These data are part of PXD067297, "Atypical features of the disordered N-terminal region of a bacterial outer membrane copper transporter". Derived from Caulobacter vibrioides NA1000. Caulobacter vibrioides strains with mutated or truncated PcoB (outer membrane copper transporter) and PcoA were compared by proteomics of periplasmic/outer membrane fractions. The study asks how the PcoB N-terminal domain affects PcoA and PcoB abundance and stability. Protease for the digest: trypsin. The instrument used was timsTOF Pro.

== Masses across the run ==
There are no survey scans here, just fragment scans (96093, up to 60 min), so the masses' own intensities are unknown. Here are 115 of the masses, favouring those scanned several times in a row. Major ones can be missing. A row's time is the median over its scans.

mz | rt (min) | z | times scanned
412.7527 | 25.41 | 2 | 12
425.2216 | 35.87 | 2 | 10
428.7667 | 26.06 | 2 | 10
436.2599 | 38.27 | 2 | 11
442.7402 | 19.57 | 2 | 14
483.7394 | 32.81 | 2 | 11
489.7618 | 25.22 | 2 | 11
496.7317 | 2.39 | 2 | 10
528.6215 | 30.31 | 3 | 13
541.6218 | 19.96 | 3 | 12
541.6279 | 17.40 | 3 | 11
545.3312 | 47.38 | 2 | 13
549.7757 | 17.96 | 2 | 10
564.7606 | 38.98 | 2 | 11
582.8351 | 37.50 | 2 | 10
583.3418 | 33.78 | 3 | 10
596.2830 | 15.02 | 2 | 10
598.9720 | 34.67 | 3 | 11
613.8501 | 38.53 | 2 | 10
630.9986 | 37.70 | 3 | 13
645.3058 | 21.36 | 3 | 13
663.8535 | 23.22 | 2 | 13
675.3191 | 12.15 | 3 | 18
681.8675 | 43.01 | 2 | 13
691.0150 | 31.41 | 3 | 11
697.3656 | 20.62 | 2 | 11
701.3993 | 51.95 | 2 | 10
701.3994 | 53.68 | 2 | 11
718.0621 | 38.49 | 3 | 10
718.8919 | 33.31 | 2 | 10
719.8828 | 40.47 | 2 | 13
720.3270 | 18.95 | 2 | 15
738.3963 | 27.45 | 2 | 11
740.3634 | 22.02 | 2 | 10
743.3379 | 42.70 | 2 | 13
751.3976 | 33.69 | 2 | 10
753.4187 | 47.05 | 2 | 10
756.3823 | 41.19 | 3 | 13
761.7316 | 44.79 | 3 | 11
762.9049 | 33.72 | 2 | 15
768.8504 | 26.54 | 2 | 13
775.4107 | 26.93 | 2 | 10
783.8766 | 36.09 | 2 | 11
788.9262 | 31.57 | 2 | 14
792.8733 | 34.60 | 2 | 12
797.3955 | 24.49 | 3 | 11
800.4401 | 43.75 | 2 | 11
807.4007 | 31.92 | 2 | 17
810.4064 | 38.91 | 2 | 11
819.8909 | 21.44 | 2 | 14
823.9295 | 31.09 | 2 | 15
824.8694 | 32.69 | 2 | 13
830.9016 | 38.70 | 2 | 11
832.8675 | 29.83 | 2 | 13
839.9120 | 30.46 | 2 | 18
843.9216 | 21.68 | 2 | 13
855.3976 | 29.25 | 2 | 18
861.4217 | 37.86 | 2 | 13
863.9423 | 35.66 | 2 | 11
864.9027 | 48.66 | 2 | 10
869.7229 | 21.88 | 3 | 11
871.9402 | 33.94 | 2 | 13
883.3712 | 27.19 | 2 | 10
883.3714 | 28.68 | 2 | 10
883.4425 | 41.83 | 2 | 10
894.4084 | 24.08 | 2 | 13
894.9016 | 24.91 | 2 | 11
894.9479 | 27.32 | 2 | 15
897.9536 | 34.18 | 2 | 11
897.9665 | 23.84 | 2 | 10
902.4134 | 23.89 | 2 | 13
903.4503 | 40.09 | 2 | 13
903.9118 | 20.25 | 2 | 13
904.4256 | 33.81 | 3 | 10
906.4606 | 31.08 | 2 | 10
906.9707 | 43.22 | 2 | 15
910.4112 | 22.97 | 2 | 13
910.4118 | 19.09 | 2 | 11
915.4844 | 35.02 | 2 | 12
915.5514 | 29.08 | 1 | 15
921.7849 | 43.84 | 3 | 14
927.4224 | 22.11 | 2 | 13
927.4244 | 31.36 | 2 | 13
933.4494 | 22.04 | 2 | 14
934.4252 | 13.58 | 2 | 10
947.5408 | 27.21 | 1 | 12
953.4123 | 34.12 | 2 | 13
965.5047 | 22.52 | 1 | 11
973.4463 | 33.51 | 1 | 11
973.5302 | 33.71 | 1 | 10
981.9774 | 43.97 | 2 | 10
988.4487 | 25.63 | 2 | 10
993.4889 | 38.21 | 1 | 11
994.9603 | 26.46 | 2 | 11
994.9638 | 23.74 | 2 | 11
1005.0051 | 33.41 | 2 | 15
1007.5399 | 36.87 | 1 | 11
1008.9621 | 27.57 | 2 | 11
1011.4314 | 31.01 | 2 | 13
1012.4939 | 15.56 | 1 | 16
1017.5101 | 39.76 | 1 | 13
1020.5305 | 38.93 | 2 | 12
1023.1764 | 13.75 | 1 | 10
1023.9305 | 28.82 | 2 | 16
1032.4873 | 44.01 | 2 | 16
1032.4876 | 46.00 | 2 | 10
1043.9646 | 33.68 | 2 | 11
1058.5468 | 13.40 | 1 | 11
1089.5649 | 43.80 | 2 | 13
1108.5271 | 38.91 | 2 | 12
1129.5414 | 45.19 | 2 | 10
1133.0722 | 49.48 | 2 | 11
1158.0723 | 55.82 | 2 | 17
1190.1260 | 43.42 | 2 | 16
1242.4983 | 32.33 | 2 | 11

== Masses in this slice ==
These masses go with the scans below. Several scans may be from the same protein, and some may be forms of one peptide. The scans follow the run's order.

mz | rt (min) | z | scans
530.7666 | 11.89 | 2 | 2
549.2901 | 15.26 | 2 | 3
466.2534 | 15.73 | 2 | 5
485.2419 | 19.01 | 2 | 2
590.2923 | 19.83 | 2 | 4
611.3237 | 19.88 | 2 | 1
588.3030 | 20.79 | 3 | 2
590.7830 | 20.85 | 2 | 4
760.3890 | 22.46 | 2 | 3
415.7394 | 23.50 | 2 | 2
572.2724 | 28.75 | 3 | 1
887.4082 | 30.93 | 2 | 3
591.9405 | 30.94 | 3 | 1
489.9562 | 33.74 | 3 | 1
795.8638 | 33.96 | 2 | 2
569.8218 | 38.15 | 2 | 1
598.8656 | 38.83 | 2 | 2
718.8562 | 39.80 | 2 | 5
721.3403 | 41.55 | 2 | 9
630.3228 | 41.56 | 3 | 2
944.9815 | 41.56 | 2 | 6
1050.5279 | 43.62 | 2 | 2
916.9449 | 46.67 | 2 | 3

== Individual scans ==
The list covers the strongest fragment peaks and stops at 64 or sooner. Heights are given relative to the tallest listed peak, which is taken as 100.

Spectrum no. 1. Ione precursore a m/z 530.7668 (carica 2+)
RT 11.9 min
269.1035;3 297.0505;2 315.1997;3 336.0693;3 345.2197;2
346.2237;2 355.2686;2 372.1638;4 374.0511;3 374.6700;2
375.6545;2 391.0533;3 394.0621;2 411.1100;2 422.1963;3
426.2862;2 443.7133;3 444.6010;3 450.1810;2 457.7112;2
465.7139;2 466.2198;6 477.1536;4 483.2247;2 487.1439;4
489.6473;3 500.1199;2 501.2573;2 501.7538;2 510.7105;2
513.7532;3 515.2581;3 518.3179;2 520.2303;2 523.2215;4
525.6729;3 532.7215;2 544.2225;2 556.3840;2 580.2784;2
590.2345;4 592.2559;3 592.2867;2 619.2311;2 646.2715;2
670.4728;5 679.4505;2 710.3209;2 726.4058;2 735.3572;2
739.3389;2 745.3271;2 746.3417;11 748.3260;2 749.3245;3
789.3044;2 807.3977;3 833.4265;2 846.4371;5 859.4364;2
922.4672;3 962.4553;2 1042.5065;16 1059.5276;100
Peak assignments: no assignments
Likeliest peptide: unknown

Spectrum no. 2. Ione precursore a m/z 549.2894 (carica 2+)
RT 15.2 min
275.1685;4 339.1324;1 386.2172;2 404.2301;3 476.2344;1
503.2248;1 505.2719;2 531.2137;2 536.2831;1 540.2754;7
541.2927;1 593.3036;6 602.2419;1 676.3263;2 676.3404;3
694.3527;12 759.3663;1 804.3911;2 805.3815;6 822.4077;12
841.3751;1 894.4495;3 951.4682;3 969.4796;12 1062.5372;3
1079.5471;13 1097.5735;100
Peak assignments:
mz,ion
275.1685,y3+
536.2831,y6+
593.3036,y7+
694.3527,y8+
822.4077,y9+
969.4796,y10+
404.2301,b3+
505.2719,b4+
676.3404,b7+
894.4495,b9+
951.4682,b10+
476.2344,b10++
804.3911,y9-H2O+
805.3815,y9-NH3+
386.2172,b3-H2O+
1097.5735,p+
Likeliest peptide: KFQTGGGFAGK
Probability: 0.99
Other contenders: none
Source protein: OAR protein (CCNA_00974, A0A0H3C6X0)

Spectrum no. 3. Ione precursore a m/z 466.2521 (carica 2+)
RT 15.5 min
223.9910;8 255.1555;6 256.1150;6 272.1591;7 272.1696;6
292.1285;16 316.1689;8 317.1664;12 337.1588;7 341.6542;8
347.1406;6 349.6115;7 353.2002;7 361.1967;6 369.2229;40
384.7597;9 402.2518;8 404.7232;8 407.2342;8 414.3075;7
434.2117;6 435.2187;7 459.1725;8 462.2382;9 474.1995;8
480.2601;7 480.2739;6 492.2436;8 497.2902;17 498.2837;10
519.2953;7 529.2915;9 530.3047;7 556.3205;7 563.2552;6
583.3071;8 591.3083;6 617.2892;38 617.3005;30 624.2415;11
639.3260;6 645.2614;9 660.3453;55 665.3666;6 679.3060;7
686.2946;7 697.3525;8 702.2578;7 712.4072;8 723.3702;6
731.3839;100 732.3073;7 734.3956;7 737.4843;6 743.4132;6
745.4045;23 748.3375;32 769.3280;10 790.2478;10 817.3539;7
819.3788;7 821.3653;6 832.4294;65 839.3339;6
Peak assignments:
mz,ion
272.1696,y2+
369.2229,y3+
497.2902,y4+
731.3839,y6+
832.4294,y7+
272.1591,b3+
435.2187,b4+
660.3453,b6+
480.2601,y4-NH3+
Likeliest peptide: VTAYQPPR
Probability: 0.99
Other contenders: none
Source protein: OAR protein (CCNA_00974, A0A0H3C6X0)
Likely interfering peptide: LAMAEAGNR, charge 2, m/z 466.74; its peaks: b3+ 316.1689, y6+ 617.3005, y7+ 748.3375, y8+ 819.3788

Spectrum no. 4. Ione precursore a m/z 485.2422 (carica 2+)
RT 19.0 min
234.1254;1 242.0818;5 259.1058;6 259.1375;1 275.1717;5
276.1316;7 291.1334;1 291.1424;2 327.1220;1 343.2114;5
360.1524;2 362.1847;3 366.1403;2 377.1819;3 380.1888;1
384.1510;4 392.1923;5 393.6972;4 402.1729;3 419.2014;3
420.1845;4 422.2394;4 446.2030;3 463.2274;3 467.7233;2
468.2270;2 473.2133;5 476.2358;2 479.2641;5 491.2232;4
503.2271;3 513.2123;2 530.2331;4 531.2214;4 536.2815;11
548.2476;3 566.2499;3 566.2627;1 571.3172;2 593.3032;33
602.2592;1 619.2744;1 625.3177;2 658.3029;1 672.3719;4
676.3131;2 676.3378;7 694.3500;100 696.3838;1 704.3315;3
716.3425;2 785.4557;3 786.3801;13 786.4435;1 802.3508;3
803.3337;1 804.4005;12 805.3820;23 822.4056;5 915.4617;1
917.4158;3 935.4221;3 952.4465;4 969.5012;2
Compared with scan 2, this peptide measures about 128.09 Da lighter. Recurring here: that scan's y3+, y6+, y7+, y8+ and y9+. Moved by the same mass: scan 2's b3+ to 276.1316 (b2+ here), b4+ to 377.1819 (b3+ here), b7+ to 548.2476 (b6+ here).
Peak assignments:
mz,ion
275.1717,y3+
422.2394,y4+
479.2641,y5+
536.2815,y6+
593.3032,y7+
694.3500,y8+
822.4056,y9+
276.1316,b2+
377.1819,b3+
491.2232,b5+
548.2476,b6+
676.3378,y8-H2O+
804.4005,y9-H2O+
805.3820,y9-NH3+
259.1058,b2-NH3+
360.1524,b3-NH3+
473.2133,b5-H2O+
530.2331,b6-H2O+
531.2214,b6-NH3+
463.2274,a5+
476.2358,p-H2O++
Likeliest peptide: FQTGGGFAGK
Probability: 0.99
Other contenders: none
Source protein: OAR protein (CCNA_00974, A0A0H3C6X0)

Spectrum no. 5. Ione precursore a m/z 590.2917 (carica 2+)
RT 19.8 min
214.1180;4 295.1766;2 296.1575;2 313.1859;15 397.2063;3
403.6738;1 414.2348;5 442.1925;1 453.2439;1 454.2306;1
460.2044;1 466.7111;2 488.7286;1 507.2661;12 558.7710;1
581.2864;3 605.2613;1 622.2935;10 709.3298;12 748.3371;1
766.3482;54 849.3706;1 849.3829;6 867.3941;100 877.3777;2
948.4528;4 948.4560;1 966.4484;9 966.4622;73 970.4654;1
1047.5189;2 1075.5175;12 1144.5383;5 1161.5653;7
Peak assignments:
mz,ion
507.2661,y4+
622.2935,y5+
709.3298,y6+
766.3482,y7+
867.3941,y8+
966.4622,y9+
214.1180,b2+
313.1859,b3+
414.2348,b4+
605.2613,y5-NH3+
748.3371,y7-H2O+
849.3829,y8-H2O+
948.4528,y9-H2O+
1047.5189,y10-H2O+
295.1766,b3-H2O+
296.1575,b3-NH3+
397.2063,b4-NH3+
453.2439,b5-H2O+
454.2306,b5-NH3+
581.2864,p-H2O++
Likeliest peptide: NVVTGSDGQFR
Probability: 0.99
Other contenders: none
Source protein: OAR protein (CCNA_00974, A0A0H3C6X0)

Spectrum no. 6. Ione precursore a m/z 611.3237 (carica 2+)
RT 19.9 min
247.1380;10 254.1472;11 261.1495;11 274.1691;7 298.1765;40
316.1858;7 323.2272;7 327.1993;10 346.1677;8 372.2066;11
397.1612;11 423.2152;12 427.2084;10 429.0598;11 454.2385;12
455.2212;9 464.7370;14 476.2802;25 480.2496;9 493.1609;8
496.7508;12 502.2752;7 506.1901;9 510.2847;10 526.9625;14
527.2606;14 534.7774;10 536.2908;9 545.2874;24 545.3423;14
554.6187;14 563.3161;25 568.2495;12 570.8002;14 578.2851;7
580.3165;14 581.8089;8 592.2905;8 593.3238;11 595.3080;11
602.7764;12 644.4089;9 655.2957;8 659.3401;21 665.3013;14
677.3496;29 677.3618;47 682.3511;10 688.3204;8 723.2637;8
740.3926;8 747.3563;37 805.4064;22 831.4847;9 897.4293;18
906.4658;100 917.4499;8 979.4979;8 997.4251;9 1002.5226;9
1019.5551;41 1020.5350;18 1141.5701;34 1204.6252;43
Peak assignments:
mz,ion
476.2802,y4+
563.3161,y5+
677.3618,y6+
805.4064,y7+
906.4658,y8+
1019.5551,y9+
510.2847,y9++
316.1858,b3+
545.2874,b5+
659.3401,b6+
346.1677,y3-NH3+
1002.5226,y9-NH3+
298.1765,b3-H2O+
Likeliest peptide: TTITQNSLTSR
Probability: 0.99
Other contenders: none
Source protein: OAR protein (CCNA_00974, A0A0H3C6X0)

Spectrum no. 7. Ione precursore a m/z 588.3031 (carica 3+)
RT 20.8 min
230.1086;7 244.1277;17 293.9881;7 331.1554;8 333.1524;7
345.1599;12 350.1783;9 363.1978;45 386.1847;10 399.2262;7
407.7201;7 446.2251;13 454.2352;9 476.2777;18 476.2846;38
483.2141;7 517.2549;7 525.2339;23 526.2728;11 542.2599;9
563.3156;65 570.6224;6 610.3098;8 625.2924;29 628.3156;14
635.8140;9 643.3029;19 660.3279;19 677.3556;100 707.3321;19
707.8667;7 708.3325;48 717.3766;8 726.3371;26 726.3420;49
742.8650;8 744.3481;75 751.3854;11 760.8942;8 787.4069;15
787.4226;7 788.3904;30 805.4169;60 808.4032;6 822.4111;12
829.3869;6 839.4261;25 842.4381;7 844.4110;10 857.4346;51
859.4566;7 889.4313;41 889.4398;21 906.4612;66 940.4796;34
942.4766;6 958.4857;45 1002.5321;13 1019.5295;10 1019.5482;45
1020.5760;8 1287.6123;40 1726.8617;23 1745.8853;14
Relative to scan 6, the neutral mass is about 541.25 Da heavier. Shared peaks include that scan's y4+, y5+, y6+, y7+, y8+ and y9+. Moved by the same mass: scan 6's b3+ to 857.4346 (b8+ here).
Peak assignments:
mz,ion
363.1978,y3+
476.2846,y4+
563.3156,y5+
677.3556,y6+
805.4169,y7+
906.4612,y8+
1019.5482,y9+
244.1277,b2+
331.1554,b3+
542.2599,b5+
643.3029,b6+
744.3481,b7+
857.4346,b8+
958.4857,b9+
1287.6123,b12+
751.3854,b14++
660.3279,y6-NH3+
787.4069,y7-H2O+
788.3904,y7-NH3+
889.4398,y8-NH3+
1002.5321,y9-NH3+
707.8667,y13-H2O++
525.2339,b5-NH3+
625.2924,b6-H2O+
726.3420,b7-H2O+
839.4261,b8-H2O+
940.4796,b9-H2O+
742.8650,b14-NH3++
Likeliest peptide: DKSPNTTITQNSLTSR
Probability: 0.99
Other contenders: none
Source protein: OAR protein (CCNA_00974, A0A0H3C6X0)

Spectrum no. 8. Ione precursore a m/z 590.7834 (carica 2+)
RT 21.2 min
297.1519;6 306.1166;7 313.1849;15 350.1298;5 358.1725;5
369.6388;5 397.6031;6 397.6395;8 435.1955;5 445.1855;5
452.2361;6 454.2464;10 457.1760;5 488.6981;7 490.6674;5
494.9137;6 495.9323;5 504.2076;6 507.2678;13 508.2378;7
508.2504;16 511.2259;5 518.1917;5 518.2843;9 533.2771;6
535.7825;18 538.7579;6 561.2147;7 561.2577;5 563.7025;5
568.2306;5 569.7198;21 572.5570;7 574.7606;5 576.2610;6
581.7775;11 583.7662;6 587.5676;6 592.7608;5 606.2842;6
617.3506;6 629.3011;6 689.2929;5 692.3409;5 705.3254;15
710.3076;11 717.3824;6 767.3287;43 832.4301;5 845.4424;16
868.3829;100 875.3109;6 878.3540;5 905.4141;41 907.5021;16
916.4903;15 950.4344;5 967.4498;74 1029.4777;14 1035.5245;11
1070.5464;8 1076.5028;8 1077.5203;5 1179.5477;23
Compared with scan 5, the neutral mass is about 0.98 Da heavier. Recurring here: scan 5's b3+. Moved by the same mass: that scan's y4+ to 508.2504, y6+ to 710.3076, y7+ to 767.3287, y8+ to 868.3829, y9+ to 967.4498.
Peak assignments:
mz,ion
508.2504,y4+
710.3076,y6+
767.3287,y7+
868.3829,y8+
967.4498,y9+
313.1849,b3+
581.7775,p-H2O++
Likeliest peptide: NVVTGSDGQ[Deamidated]FR
Probability: 0.90
Other contenders: none
Source protein: OAR protein (CCNA_00974, A0A0H3C6X0)

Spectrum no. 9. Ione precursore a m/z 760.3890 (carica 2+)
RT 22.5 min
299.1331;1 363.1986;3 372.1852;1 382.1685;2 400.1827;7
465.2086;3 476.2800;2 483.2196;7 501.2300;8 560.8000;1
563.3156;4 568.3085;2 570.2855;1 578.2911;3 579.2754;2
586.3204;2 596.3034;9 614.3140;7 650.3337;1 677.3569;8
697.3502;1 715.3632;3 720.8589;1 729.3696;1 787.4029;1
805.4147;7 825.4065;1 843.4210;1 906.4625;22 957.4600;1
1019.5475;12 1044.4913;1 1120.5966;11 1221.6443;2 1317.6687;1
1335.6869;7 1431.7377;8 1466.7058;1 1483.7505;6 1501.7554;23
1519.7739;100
Against scan 7, this peptide measures about 243.12 Da lighter. Shared peaks include that scan's y3+, y4+, y5+, y6+, y7+, y8+ and y9+. Shifted by that mass: scan 7's b5+ to 299.1331 (b3+ here), b6+ to 400.1827 (b4+ here), b7+ to 501.2300 (b5+ here), b8+ to 614.3140 (b6+ here), b9+ to 715.3632 (b7+ here).
Peak assignments:
mz,ion
363.1986,y3+
476.2800,y4+
563.3156,y5+
677.3569,y6+
805.4147,y7+
906.4625,y8+
1019.5475,y9+
1120.5966,y10+
560.8000,y10++
1221.6443,y11+
1335.6869,y12+
299.1331,b3+
400.1827,b4+
501.2300,b5+
614.3140,b6+
715.3632,b7+
843.4210,b8+
957.4600,b9+
1044.4913,b10+
787.4029,y7-H2O+
1317.6687,y12-H2O+
382.1685,b4-H2O+
483.2196,b5-H2O+
596.3034,b6-H2O+
697.3502,b7-H2O+
825.4065,b8-H2O+
372.1852,a4+
586.3204,a6+
1519.7739,p+
Likeliest peptide: SPNTTITQNSLTSR
Probability: 0.99
Other contenders: none
Source protein: OAR protein (CCNA_00974, A0A0H3C6X0)

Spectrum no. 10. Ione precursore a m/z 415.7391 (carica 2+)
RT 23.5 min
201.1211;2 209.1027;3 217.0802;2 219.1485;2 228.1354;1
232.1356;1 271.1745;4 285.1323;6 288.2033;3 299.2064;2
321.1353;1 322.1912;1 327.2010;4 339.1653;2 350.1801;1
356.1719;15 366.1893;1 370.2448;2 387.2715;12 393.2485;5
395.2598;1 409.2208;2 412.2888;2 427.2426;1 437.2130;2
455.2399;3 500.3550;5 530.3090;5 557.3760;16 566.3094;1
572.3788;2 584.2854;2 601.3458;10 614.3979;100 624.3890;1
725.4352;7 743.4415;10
Peak assignments:
mz,ion
288.2033,y2+
387.2715,y3+
500.3550,y4+
557.3760,y5+
614.3979,y6+
743.4415,y7+
217.0802,b2+
271.1745,y2-NH3+
370.2448,y3-NH3+
725.4352,y7-H2O+
228.1354,int. GGL
327.2010,int. GGLV
Likeliest peptide: SEGGLVLR
Probability: 0.99
Other contenders: none
Source protein: OAR protein (CCNA_00974, A0A0H3C6X0)

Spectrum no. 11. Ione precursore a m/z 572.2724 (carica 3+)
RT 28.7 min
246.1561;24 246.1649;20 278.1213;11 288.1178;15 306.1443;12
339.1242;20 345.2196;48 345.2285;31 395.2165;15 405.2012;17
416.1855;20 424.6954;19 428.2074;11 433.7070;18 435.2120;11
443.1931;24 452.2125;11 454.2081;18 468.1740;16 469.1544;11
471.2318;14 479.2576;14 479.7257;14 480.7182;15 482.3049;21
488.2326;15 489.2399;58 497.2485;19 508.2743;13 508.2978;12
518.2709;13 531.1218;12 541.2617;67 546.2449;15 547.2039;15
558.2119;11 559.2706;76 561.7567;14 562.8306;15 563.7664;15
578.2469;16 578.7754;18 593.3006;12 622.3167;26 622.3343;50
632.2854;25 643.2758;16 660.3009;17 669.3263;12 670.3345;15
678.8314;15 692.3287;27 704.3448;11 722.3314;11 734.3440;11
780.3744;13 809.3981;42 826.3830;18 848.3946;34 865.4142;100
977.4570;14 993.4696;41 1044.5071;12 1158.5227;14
Peak assignments:
mz,ion
246.1561,y2+
345.2285,y3+
508.2978,y4+
622.3343,y5+
865.4142,y8+
993.4696,y9+
497.2485,y9++
578.7754,y10++
678.8314,y12++
559.2706,b6+
722.3314,b7+
734.3440,y6-NH3+
848.3946,y8-NH3+
424.6954,y8-NH3++
488.2326,y9-H2O++
541.2617,b6-H2O+
288.1178,int. SAE
Likeliest peptide: ASAESLYQGGENYVAR
Probability: 0.99
Other contenders: none
Source protein: OAR protein (CCNA_00974, A0A0H3C6X0)

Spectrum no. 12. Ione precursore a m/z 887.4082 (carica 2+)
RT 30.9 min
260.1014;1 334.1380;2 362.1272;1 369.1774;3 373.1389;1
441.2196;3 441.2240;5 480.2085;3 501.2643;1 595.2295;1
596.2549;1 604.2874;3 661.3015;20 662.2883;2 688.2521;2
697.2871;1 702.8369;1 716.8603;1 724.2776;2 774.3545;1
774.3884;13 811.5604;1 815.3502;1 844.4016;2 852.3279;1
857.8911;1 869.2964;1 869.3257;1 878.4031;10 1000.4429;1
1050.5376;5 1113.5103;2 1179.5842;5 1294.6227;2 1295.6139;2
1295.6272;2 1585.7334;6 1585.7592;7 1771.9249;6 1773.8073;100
Peak assignments:
mz,ion
441.2196,y3+
604.2874,y4+
661.3015,y5+
774.3884,y6+
1050.5376,y8+
1179.5842,y9+
1294.6227,y10+
1585.7334,y12+
480.2085,b4+
595.2295,b5+
724.2776,b6+
1000.4429,b8+
1113.5103,b9+
702.8369,y11-H2O++
334.1380,b3-H2O+
869.3257,b7-H2O+
878.4031,p-H2O++
1773.8073,p+
1295.6272,y10+ isotope
Likeliest peptide: STYQDEYILGYEHR
Probability: 0.99
Other contenders: none
Source protein: OAR protein (CCNA_00974, A0A0H3C6X0)

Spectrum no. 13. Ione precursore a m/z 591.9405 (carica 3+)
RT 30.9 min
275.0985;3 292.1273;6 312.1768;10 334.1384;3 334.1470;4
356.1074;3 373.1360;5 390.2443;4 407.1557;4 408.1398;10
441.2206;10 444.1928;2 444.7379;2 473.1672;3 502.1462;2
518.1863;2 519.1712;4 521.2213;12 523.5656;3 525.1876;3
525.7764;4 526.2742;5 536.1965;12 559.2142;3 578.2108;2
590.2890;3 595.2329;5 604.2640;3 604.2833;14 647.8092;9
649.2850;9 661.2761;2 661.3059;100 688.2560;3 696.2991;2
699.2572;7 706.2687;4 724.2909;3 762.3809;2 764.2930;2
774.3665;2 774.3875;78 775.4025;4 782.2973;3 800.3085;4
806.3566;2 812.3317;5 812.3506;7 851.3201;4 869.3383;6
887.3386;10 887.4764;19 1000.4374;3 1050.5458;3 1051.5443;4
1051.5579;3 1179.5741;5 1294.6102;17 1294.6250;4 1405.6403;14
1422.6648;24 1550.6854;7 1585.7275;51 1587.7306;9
Same neutral mass as scan 12, in a different charge state and at about the same time. The peaks in common include scan 12's y3+, y4+, y5+, y6+, y8+, y9+, y10+ and y12+.
Peak assignments:
mz,ion
312.1768,y2+
441.2206,y3+
604.2833,y4+
661.3059,y5+
774.3875,y6+
887.4764,y7+
1050.5458,y8+
525.7764,y8++
1179.5741,y9+
590.2890,y9++
1294.6102,y10+
647.8092,y10++
1422.6648,y11+
1585.7275,y12+
595.2329,b5+
724.2909,b6+
887.3386,b7+
1000.4374,b8+
1405.6403,y11-NH3+
334.1384,b3-H2O+
578.2108,b5-NH3+
706.2687,b6-H2O+
869.3383,b7-H2O+
292.1273,int. YQ
373.1360,int. QDE
407.1557,int. YQD
408.1398,int. DEY
521.2213,int. DEYI
536.1965,int. YQDE
526.2742,y8++ isotope
1051.5579,y8+ isotope
Likeliest peptide: STYQDEYILGYEHR
Probability: 0.99
Other contenders: none
Source protein: OAR protein (CCNA_00974, A0A0H3C6X0)

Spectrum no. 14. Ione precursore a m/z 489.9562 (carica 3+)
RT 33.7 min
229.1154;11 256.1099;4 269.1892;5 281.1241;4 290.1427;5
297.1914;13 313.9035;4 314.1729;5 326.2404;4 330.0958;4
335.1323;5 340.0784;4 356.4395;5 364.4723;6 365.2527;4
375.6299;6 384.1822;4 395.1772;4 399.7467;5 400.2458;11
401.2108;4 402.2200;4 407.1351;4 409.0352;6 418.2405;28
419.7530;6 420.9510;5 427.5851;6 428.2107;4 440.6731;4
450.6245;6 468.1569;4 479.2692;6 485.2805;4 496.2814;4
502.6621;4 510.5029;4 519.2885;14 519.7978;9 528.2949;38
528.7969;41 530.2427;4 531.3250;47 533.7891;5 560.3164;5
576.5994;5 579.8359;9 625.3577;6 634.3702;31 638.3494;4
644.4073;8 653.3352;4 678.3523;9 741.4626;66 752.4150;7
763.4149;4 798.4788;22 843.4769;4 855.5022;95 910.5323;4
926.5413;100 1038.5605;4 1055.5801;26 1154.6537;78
Peak assignments:
mz,ion
290.1427,y2+
418.2405,y3+
531.3250,y4+
644.4073,y5+
741.4626,y6+
798.4788,y7+
399.7467,y7++
855.5022,y8+
926.5413,y9+
1055.5801,y10+
528.2949,y10++
1154.6537,y11+
634.3702,y12++
401.2108,y3-NH3+
1038.5605,y10-NH3+
519.2885,y10-H2O++
625.3577,y12-H2O++
326.2404,int. LIV
528.7969,y10++ isotope
Likeliest peptide: SLIVEAGGPIIKDR
Probability: 0.99
Other contenders: none
Source protein: OAR protein (CCNA_00974, A0A0H3C6X0)

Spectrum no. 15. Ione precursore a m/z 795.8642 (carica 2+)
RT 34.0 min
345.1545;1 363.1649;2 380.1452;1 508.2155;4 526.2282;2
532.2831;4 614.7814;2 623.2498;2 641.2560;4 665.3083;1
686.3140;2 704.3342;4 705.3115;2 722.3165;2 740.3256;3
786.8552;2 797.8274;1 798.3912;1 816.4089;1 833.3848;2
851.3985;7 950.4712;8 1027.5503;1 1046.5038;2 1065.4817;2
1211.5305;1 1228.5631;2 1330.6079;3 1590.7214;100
Peak assignments:
mz,ion
532.2831,y4+
704.3342,y6+
851.3985,y7+
950.4712,y8+
1065.4817,y9+
1228.5631,y10+
614.7814,y10++
363.1649,b4+
526.2282,b5+
641.2560,b6+
740.3256,b7+
686.3140,y6-H2O+
833.3848,y7-H2O+
1211.5305,y10-NH3+
345.1545,b4-H2O+
508.2155,b5-H2O+
623.2498,b6-H2O+
722.3165,b7-H2O+
786.8552,p-H2O++
1590.7214,p+
380.1452,int. TYD
Likeliest peptide: GGFTYDVFGDRNDK
Probability: 0.99
Other contenders: none
Source protein: OAR protein (CCNA_00974, A0A0H3C6X0)

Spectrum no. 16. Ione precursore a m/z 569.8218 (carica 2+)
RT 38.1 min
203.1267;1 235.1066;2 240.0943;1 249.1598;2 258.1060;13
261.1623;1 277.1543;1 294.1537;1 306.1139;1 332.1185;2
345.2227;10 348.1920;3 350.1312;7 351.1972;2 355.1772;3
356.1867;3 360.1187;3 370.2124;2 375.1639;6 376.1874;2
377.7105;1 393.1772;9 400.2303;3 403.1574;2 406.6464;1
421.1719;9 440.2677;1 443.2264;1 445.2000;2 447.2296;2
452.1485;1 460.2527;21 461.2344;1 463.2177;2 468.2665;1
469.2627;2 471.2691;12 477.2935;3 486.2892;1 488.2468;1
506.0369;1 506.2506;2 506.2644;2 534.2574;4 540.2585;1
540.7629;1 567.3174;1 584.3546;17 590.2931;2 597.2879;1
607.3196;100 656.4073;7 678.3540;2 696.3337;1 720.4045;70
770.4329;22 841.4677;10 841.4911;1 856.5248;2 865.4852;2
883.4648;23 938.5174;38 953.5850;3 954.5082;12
Peak assignments:
mz,ion
400.2303,y3+
471.2691,y4+
584.3546,y5+
770.4329,y6+
841.4677,y7+
938.5174,y8+
355.1772,int. PAW
Likeliest peptide: SLPAWIAPQR
Probability: 0.99
Other contenders: none
Source protein: Pyrazinamidase/nicotinamidase (CCNA_01228, A0A0H3C612)
Likely interfering peptide: ADAYIFDAVR, charge 2, m/z 570.79; its peaks: y3+ 345.2227, b4+ 421.1719, y4+ 460.2527, b5+ 534.2574, y5+ 607.3196, y6+ 720.4045, y7+ 883.4648, y8+ 954.5082

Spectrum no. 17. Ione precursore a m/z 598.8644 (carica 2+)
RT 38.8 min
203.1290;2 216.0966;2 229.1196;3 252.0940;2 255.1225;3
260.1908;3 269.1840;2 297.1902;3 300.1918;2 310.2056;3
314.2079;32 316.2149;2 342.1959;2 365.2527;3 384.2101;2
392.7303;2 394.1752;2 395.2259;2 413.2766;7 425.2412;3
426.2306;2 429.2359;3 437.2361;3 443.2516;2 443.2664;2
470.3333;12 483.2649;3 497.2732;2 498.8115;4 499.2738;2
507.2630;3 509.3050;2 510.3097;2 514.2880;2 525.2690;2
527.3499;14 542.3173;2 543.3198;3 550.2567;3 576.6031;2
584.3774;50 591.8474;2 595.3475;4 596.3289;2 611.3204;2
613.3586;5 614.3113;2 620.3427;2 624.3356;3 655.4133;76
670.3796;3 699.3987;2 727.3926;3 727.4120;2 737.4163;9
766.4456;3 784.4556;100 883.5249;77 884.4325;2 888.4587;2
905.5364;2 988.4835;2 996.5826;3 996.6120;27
Against scan 14, this peptide measures about 271.13 Da lighter. Shifted by that mass: that scan's y6+ to 470.3333 (y4+ here), y7+ to 527.3499 (y5+ here), y8+ to 584.3774 (y6+ here), y9+ to 655.4133 (y7+ here), y10+ to 784.4556 (y8+ here).
Peak assignments:
mz,ion
470.3333,y4+
527.3499,y5+
584.3774,y6+
655.4133,y7+
784.4556,y8+
392.7303,y8++
883.5249,y9+
996.6120,y10+
498.8115,y10++
314.2079,b3+
413.2766,b4+
542.3173,b5+
613.3586,b6+
670.3796,b7+
727.3926,b8+
766.4456,y8-H2O+
595.3475,b6-H2O+
699.3987,a8+
229.1196,int. VE
Likeliest peptide: SLIVEAGGPIIK
Probability: 0.99
Other contenders: none
Source protein: OAR protein (CCNA_00974, A0A0H3C6X0)

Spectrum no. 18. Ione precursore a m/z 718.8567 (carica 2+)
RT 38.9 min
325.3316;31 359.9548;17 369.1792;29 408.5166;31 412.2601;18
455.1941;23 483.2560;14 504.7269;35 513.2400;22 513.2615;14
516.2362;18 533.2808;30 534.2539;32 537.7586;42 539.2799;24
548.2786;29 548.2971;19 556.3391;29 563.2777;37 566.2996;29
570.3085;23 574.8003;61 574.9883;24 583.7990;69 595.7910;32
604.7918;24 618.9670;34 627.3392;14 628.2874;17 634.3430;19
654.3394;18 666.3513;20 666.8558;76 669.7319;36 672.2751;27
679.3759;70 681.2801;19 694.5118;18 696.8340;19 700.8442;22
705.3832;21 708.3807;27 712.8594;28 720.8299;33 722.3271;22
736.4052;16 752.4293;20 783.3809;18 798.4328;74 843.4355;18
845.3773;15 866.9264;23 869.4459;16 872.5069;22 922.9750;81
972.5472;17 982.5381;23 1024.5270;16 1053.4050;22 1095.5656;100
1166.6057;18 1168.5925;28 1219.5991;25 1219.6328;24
Peak assignments: no assignments
Likeliest peptide: unknown

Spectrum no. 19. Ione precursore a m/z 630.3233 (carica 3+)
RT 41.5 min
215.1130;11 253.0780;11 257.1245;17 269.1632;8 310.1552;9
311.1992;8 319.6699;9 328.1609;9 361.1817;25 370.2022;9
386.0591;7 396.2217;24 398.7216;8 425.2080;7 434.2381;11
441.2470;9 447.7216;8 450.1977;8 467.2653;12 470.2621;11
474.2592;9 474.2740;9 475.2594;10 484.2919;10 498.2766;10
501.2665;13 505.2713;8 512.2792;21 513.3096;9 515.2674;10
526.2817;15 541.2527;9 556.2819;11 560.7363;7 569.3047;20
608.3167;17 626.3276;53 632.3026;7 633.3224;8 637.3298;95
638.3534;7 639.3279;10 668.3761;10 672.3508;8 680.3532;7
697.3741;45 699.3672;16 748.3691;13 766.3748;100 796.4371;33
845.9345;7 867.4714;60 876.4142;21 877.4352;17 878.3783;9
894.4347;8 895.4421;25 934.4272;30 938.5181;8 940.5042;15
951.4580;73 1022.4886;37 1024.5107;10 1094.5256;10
Peak assignments:
mz,ion
361.1817,y3+
474.2740,y4+
637.3298,y5+
766.3748,y6+
894.4347,y7+
447.7216,y7++
951.4580,y8+
1022.4886,y9+
328.1609,b5+
512.2792,b7+
569.3047,b8+
626.3276,b9+
697.3741,b10+
796.4371,b11+
867.4714,b12+
938.5181,b13+
215.1130,y2-NH3+
748.3691,y6-H2O+
876.4142,y7-H2O+
934.4272,y8-NH3+
310.1552,b5-H2O+
608.3167,b9-H2O+
484.2919,a7+
257.1245,int. AGQ
Likeliest peptide: AGAAGALGGAVAAGQEYIEGR
Probability: 0.98
Other contenders: none
Source protein: OAR protein (CCNA_00974, A0A0H3C6X0)

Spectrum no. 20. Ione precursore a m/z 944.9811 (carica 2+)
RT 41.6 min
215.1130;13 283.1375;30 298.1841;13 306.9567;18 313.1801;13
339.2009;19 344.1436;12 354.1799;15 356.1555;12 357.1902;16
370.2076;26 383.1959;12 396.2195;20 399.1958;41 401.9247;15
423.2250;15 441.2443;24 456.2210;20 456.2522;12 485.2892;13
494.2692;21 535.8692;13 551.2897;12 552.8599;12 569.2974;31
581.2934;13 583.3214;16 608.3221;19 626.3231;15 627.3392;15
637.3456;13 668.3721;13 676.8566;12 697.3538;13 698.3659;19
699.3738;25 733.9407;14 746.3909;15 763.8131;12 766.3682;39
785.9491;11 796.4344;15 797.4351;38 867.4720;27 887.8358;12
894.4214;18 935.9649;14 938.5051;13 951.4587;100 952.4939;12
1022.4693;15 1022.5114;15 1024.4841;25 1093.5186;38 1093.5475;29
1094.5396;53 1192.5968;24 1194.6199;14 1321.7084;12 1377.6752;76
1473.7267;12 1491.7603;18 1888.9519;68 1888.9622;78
Same neutral mass as scan 19, in a different charge state and at about the same time. Recurring here: scan 19's b8+, b9+, b11+, b12+, b13+, y6+, y7+ and y8+.
Peak assignments:
mz,ion
766.3682,y6+
894.4214,y7+
951.4587,y8+
1093.5186,y10+
1192.5968,y11+
1377.6752,y14+
399.1958,b6+
569.2974,b8+
626.3231,b9+
697.3538,b10+
796.4344,b11+
867.4720,b12+
938.5051,b13+
215.1130,y2-NH3+
456.2522,y4-H2O+
1473.7267,y15-NH3+
494.2692,b7-H2O+
551.2897,b8-H2O+
608.3221,b9-H2O+
935.9649,p-H2O++
1888.9519,p+
Likeliest peptide: AGAAGALGGAVAAGQEYIEGR
Probability: 0.99
Other contenders: none
Source protein: OAR protein (CCNA_00974, A0A0H3C6X0)

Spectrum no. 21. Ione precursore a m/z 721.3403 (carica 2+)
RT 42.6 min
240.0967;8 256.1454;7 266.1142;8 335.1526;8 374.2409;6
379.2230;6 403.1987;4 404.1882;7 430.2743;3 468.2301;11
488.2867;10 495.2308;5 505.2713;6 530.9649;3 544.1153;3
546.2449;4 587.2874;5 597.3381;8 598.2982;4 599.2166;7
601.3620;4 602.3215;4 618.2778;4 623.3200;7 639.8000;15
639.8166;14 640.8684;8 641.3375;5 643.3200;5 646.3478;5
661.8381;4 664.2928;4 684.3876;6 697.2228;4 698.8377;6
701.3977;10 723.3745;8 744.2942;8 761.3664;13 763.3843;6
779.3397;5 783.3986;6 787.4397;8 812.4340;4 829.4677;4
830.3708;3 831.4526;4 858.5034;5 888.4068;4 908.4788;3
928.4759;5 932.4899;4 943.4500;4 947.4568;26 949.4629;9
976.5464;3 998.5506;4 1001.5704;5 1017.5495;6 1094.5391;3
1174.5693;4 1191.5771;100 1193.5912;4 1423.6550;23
Peak assignments:
mz,ion
430.2743,y4+
646.3478,y6+
761.3664,y7+
947.4568,y8+
1094.5391,y9+
1191.5771,y10+
639.8166,y11++
495.2308,b4+
1174.5693,y10-NH3+
587.2874,y10-H2O++
Likeliest peptide: YSPFWDTDIAAR
Probability: 0.99
Other contenders: none
Source protein: Pyrazinamidase/nicotinamidase (CCNA_01228, A0A0H3C612)

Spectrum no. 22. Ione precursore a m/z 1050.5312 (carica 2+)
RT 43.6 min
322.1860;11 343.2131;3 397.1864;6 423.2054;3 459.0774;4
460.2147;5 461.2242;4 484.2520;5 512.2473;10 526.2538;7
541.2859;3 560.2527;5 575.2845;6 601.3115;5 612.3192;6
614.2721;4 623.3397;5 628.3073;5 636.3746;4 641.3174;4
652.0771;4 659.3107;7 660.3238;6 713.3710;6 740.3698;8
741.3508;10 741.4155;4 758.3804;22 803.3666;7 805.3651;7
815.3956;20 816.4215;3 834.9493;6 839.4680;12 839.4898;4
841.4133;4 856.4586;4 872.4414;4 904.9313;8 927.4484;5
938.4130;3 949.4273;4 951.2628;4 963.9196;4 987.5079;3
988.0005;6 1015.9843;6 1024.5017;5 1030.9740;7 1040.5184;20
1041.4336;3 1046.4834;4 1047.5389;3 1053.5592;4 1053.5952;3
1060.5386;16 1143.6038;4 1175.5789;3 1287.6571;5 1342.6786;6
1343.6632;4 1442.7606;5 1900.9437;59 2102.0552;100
Peak assignments:
mz,ion
322.1860,y2+
1060.5386,y9+
1342.6786,y12+
1900.9437,y18+
512.2473,b7+
659.3107,b8+
758.3804,b9+
815.3956,b10+
1040.5184,b12+
740.3698,b9-H2O+
484.2520,a7+
460.2147,int. PGSAF
Likeliest peptide: AGAPGSAFVGPQPQADDLVFR
Probability: 0.90
Other contenders: none
Source protein: Pyrazinamidase/nicotinamidase (CCNA_01228, A0A0H3C612)

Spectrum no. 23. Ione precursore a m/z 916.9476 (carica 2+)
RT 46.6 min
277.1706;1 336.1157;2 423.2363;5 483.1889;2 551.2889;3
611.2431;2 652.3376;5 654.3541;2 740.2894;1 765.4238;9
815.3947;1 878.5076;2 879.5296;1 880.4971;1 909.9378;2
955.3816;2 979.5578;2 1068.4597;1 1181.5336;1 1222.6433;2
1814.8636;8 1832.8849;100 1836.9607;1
Peak assignments:
mz,ion
423.2363,y3+
551.2889,y4+
652.3376,y5+
765.4238,y6+
878.5076,y7+
979.5578,y8+
1222.6433,y10+
483.1889,b4+
611.2431,b5+
740.2894,b6+
955.3816,b8+
1068.4597,b9+
1181.5336,b10+
1832.8849,p+
336.1157,int. GYD
Likeliest peptide: FGYDQENTLLTQFTR
Probability: 0.99
Other contenders: none
Source protein: OAR protein (CCNA_00974, A0A0H3C6X0)

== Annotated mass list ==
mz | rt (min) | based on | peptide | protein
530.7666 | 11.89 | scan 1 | no label | -
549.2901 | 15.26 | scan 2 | KFQTGGGFAGK | OAR protein (A0A0H3C6X0)
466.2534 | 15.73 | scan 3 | VTAYQPPR | OAR protein (A0A0H3C6X0)
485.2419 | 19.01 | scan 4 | FQTGGGFAGK | OAR protein (A0A0H3C6X0)
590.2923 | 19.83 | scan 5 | NVVTGSDGQFR | OAR protein (A0A0H3C6X0)
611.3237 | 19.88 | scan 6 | TTITQNSLTSR | OAR protein (A0A0H3C6X0)
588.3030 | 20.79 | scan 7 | DKSPNTTITQNSLTSR | OAR protein (A0A0H3C6X0)
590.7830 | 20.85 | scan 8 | NVVTGSDGQ[Deamidated]FR | OAR protein (A0A0H3C6X0)
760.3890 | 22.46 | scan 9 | SPNTTITQNSLTSR | OAR protein (A0A0H3C6X0)
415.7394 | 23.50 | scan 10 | SEGGLVLR | OAR protein (A0A0H3C6X0)
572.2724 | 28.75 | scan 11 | ASAESLYQGGENYVAR | OAR protein (A0A0H3C6X0)
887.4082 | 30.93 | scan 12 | STYQDEYILGYEHR | OAR protein (A0A0H3C6X0)
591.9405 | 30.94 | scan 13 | STYQDEYILGYEHR | OAR protein (A0A0H3C6X0)
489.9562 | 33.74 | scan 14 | SLIVEAGGPIIKDR | OAR protein (A0A0H3C6X0)
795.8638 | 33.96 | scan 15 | GGFTYDVFGDRNDK | OAR protein (A0A0H3C6X0)
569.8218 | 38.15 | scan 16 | SLPAWIAPQR | Pyrazinamidase/nicotinamidase (A0A0H3C612)
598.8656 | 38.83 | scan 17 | SLIVEAGGPIIK | OAR protein (A0A0H3C6X0)
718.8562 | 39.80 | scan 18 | no label | -
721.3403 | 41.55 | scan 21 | YSPFWDTDIAAR | Pyrazinamidase/nicotinamidase (A0A0H3C612)
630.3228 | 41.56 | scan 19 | AGAAGALGGAVAAGQEYIEGR | OAR protein (A0A0H3C6X0)
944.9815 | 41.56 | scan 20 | AGAAGALGGAVAAGQEYIEGR | OAR protein (A0A0H3C6X0)
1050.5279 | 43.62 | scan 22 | AGAPGSAFVGPQPQADDLVFR | Pyrazinamidase/nicotinamidase (A0A0H3C612)
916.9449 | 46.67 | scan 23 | FGYDQENTLLTQFTR | OAR protein (A0A0H3C6X0)

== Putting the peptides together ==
- Scans 2, 3, 4, 5, 6, 7, 8, 9, 10, 11, 12, 13, 14, 15, 17, 19, 20 and 23: 15 peptides of OAR protein (CCNA_00974, A0A0H3C6X0). These scans cover residues 80-90, 287-302, 306-319, 396-411, 493-507, 519-550, 598-611, 713-726, 998-1005 and 1038-1045 of its 1055 residues.
- Scans 16, 21 and 22: 3 peptides of Pyrazinamidase/nicotinamidase (CCNA_01228, A0A0H3C612). These scans cover residues 2-11, 97-117 and 121-132 of its 209 residues.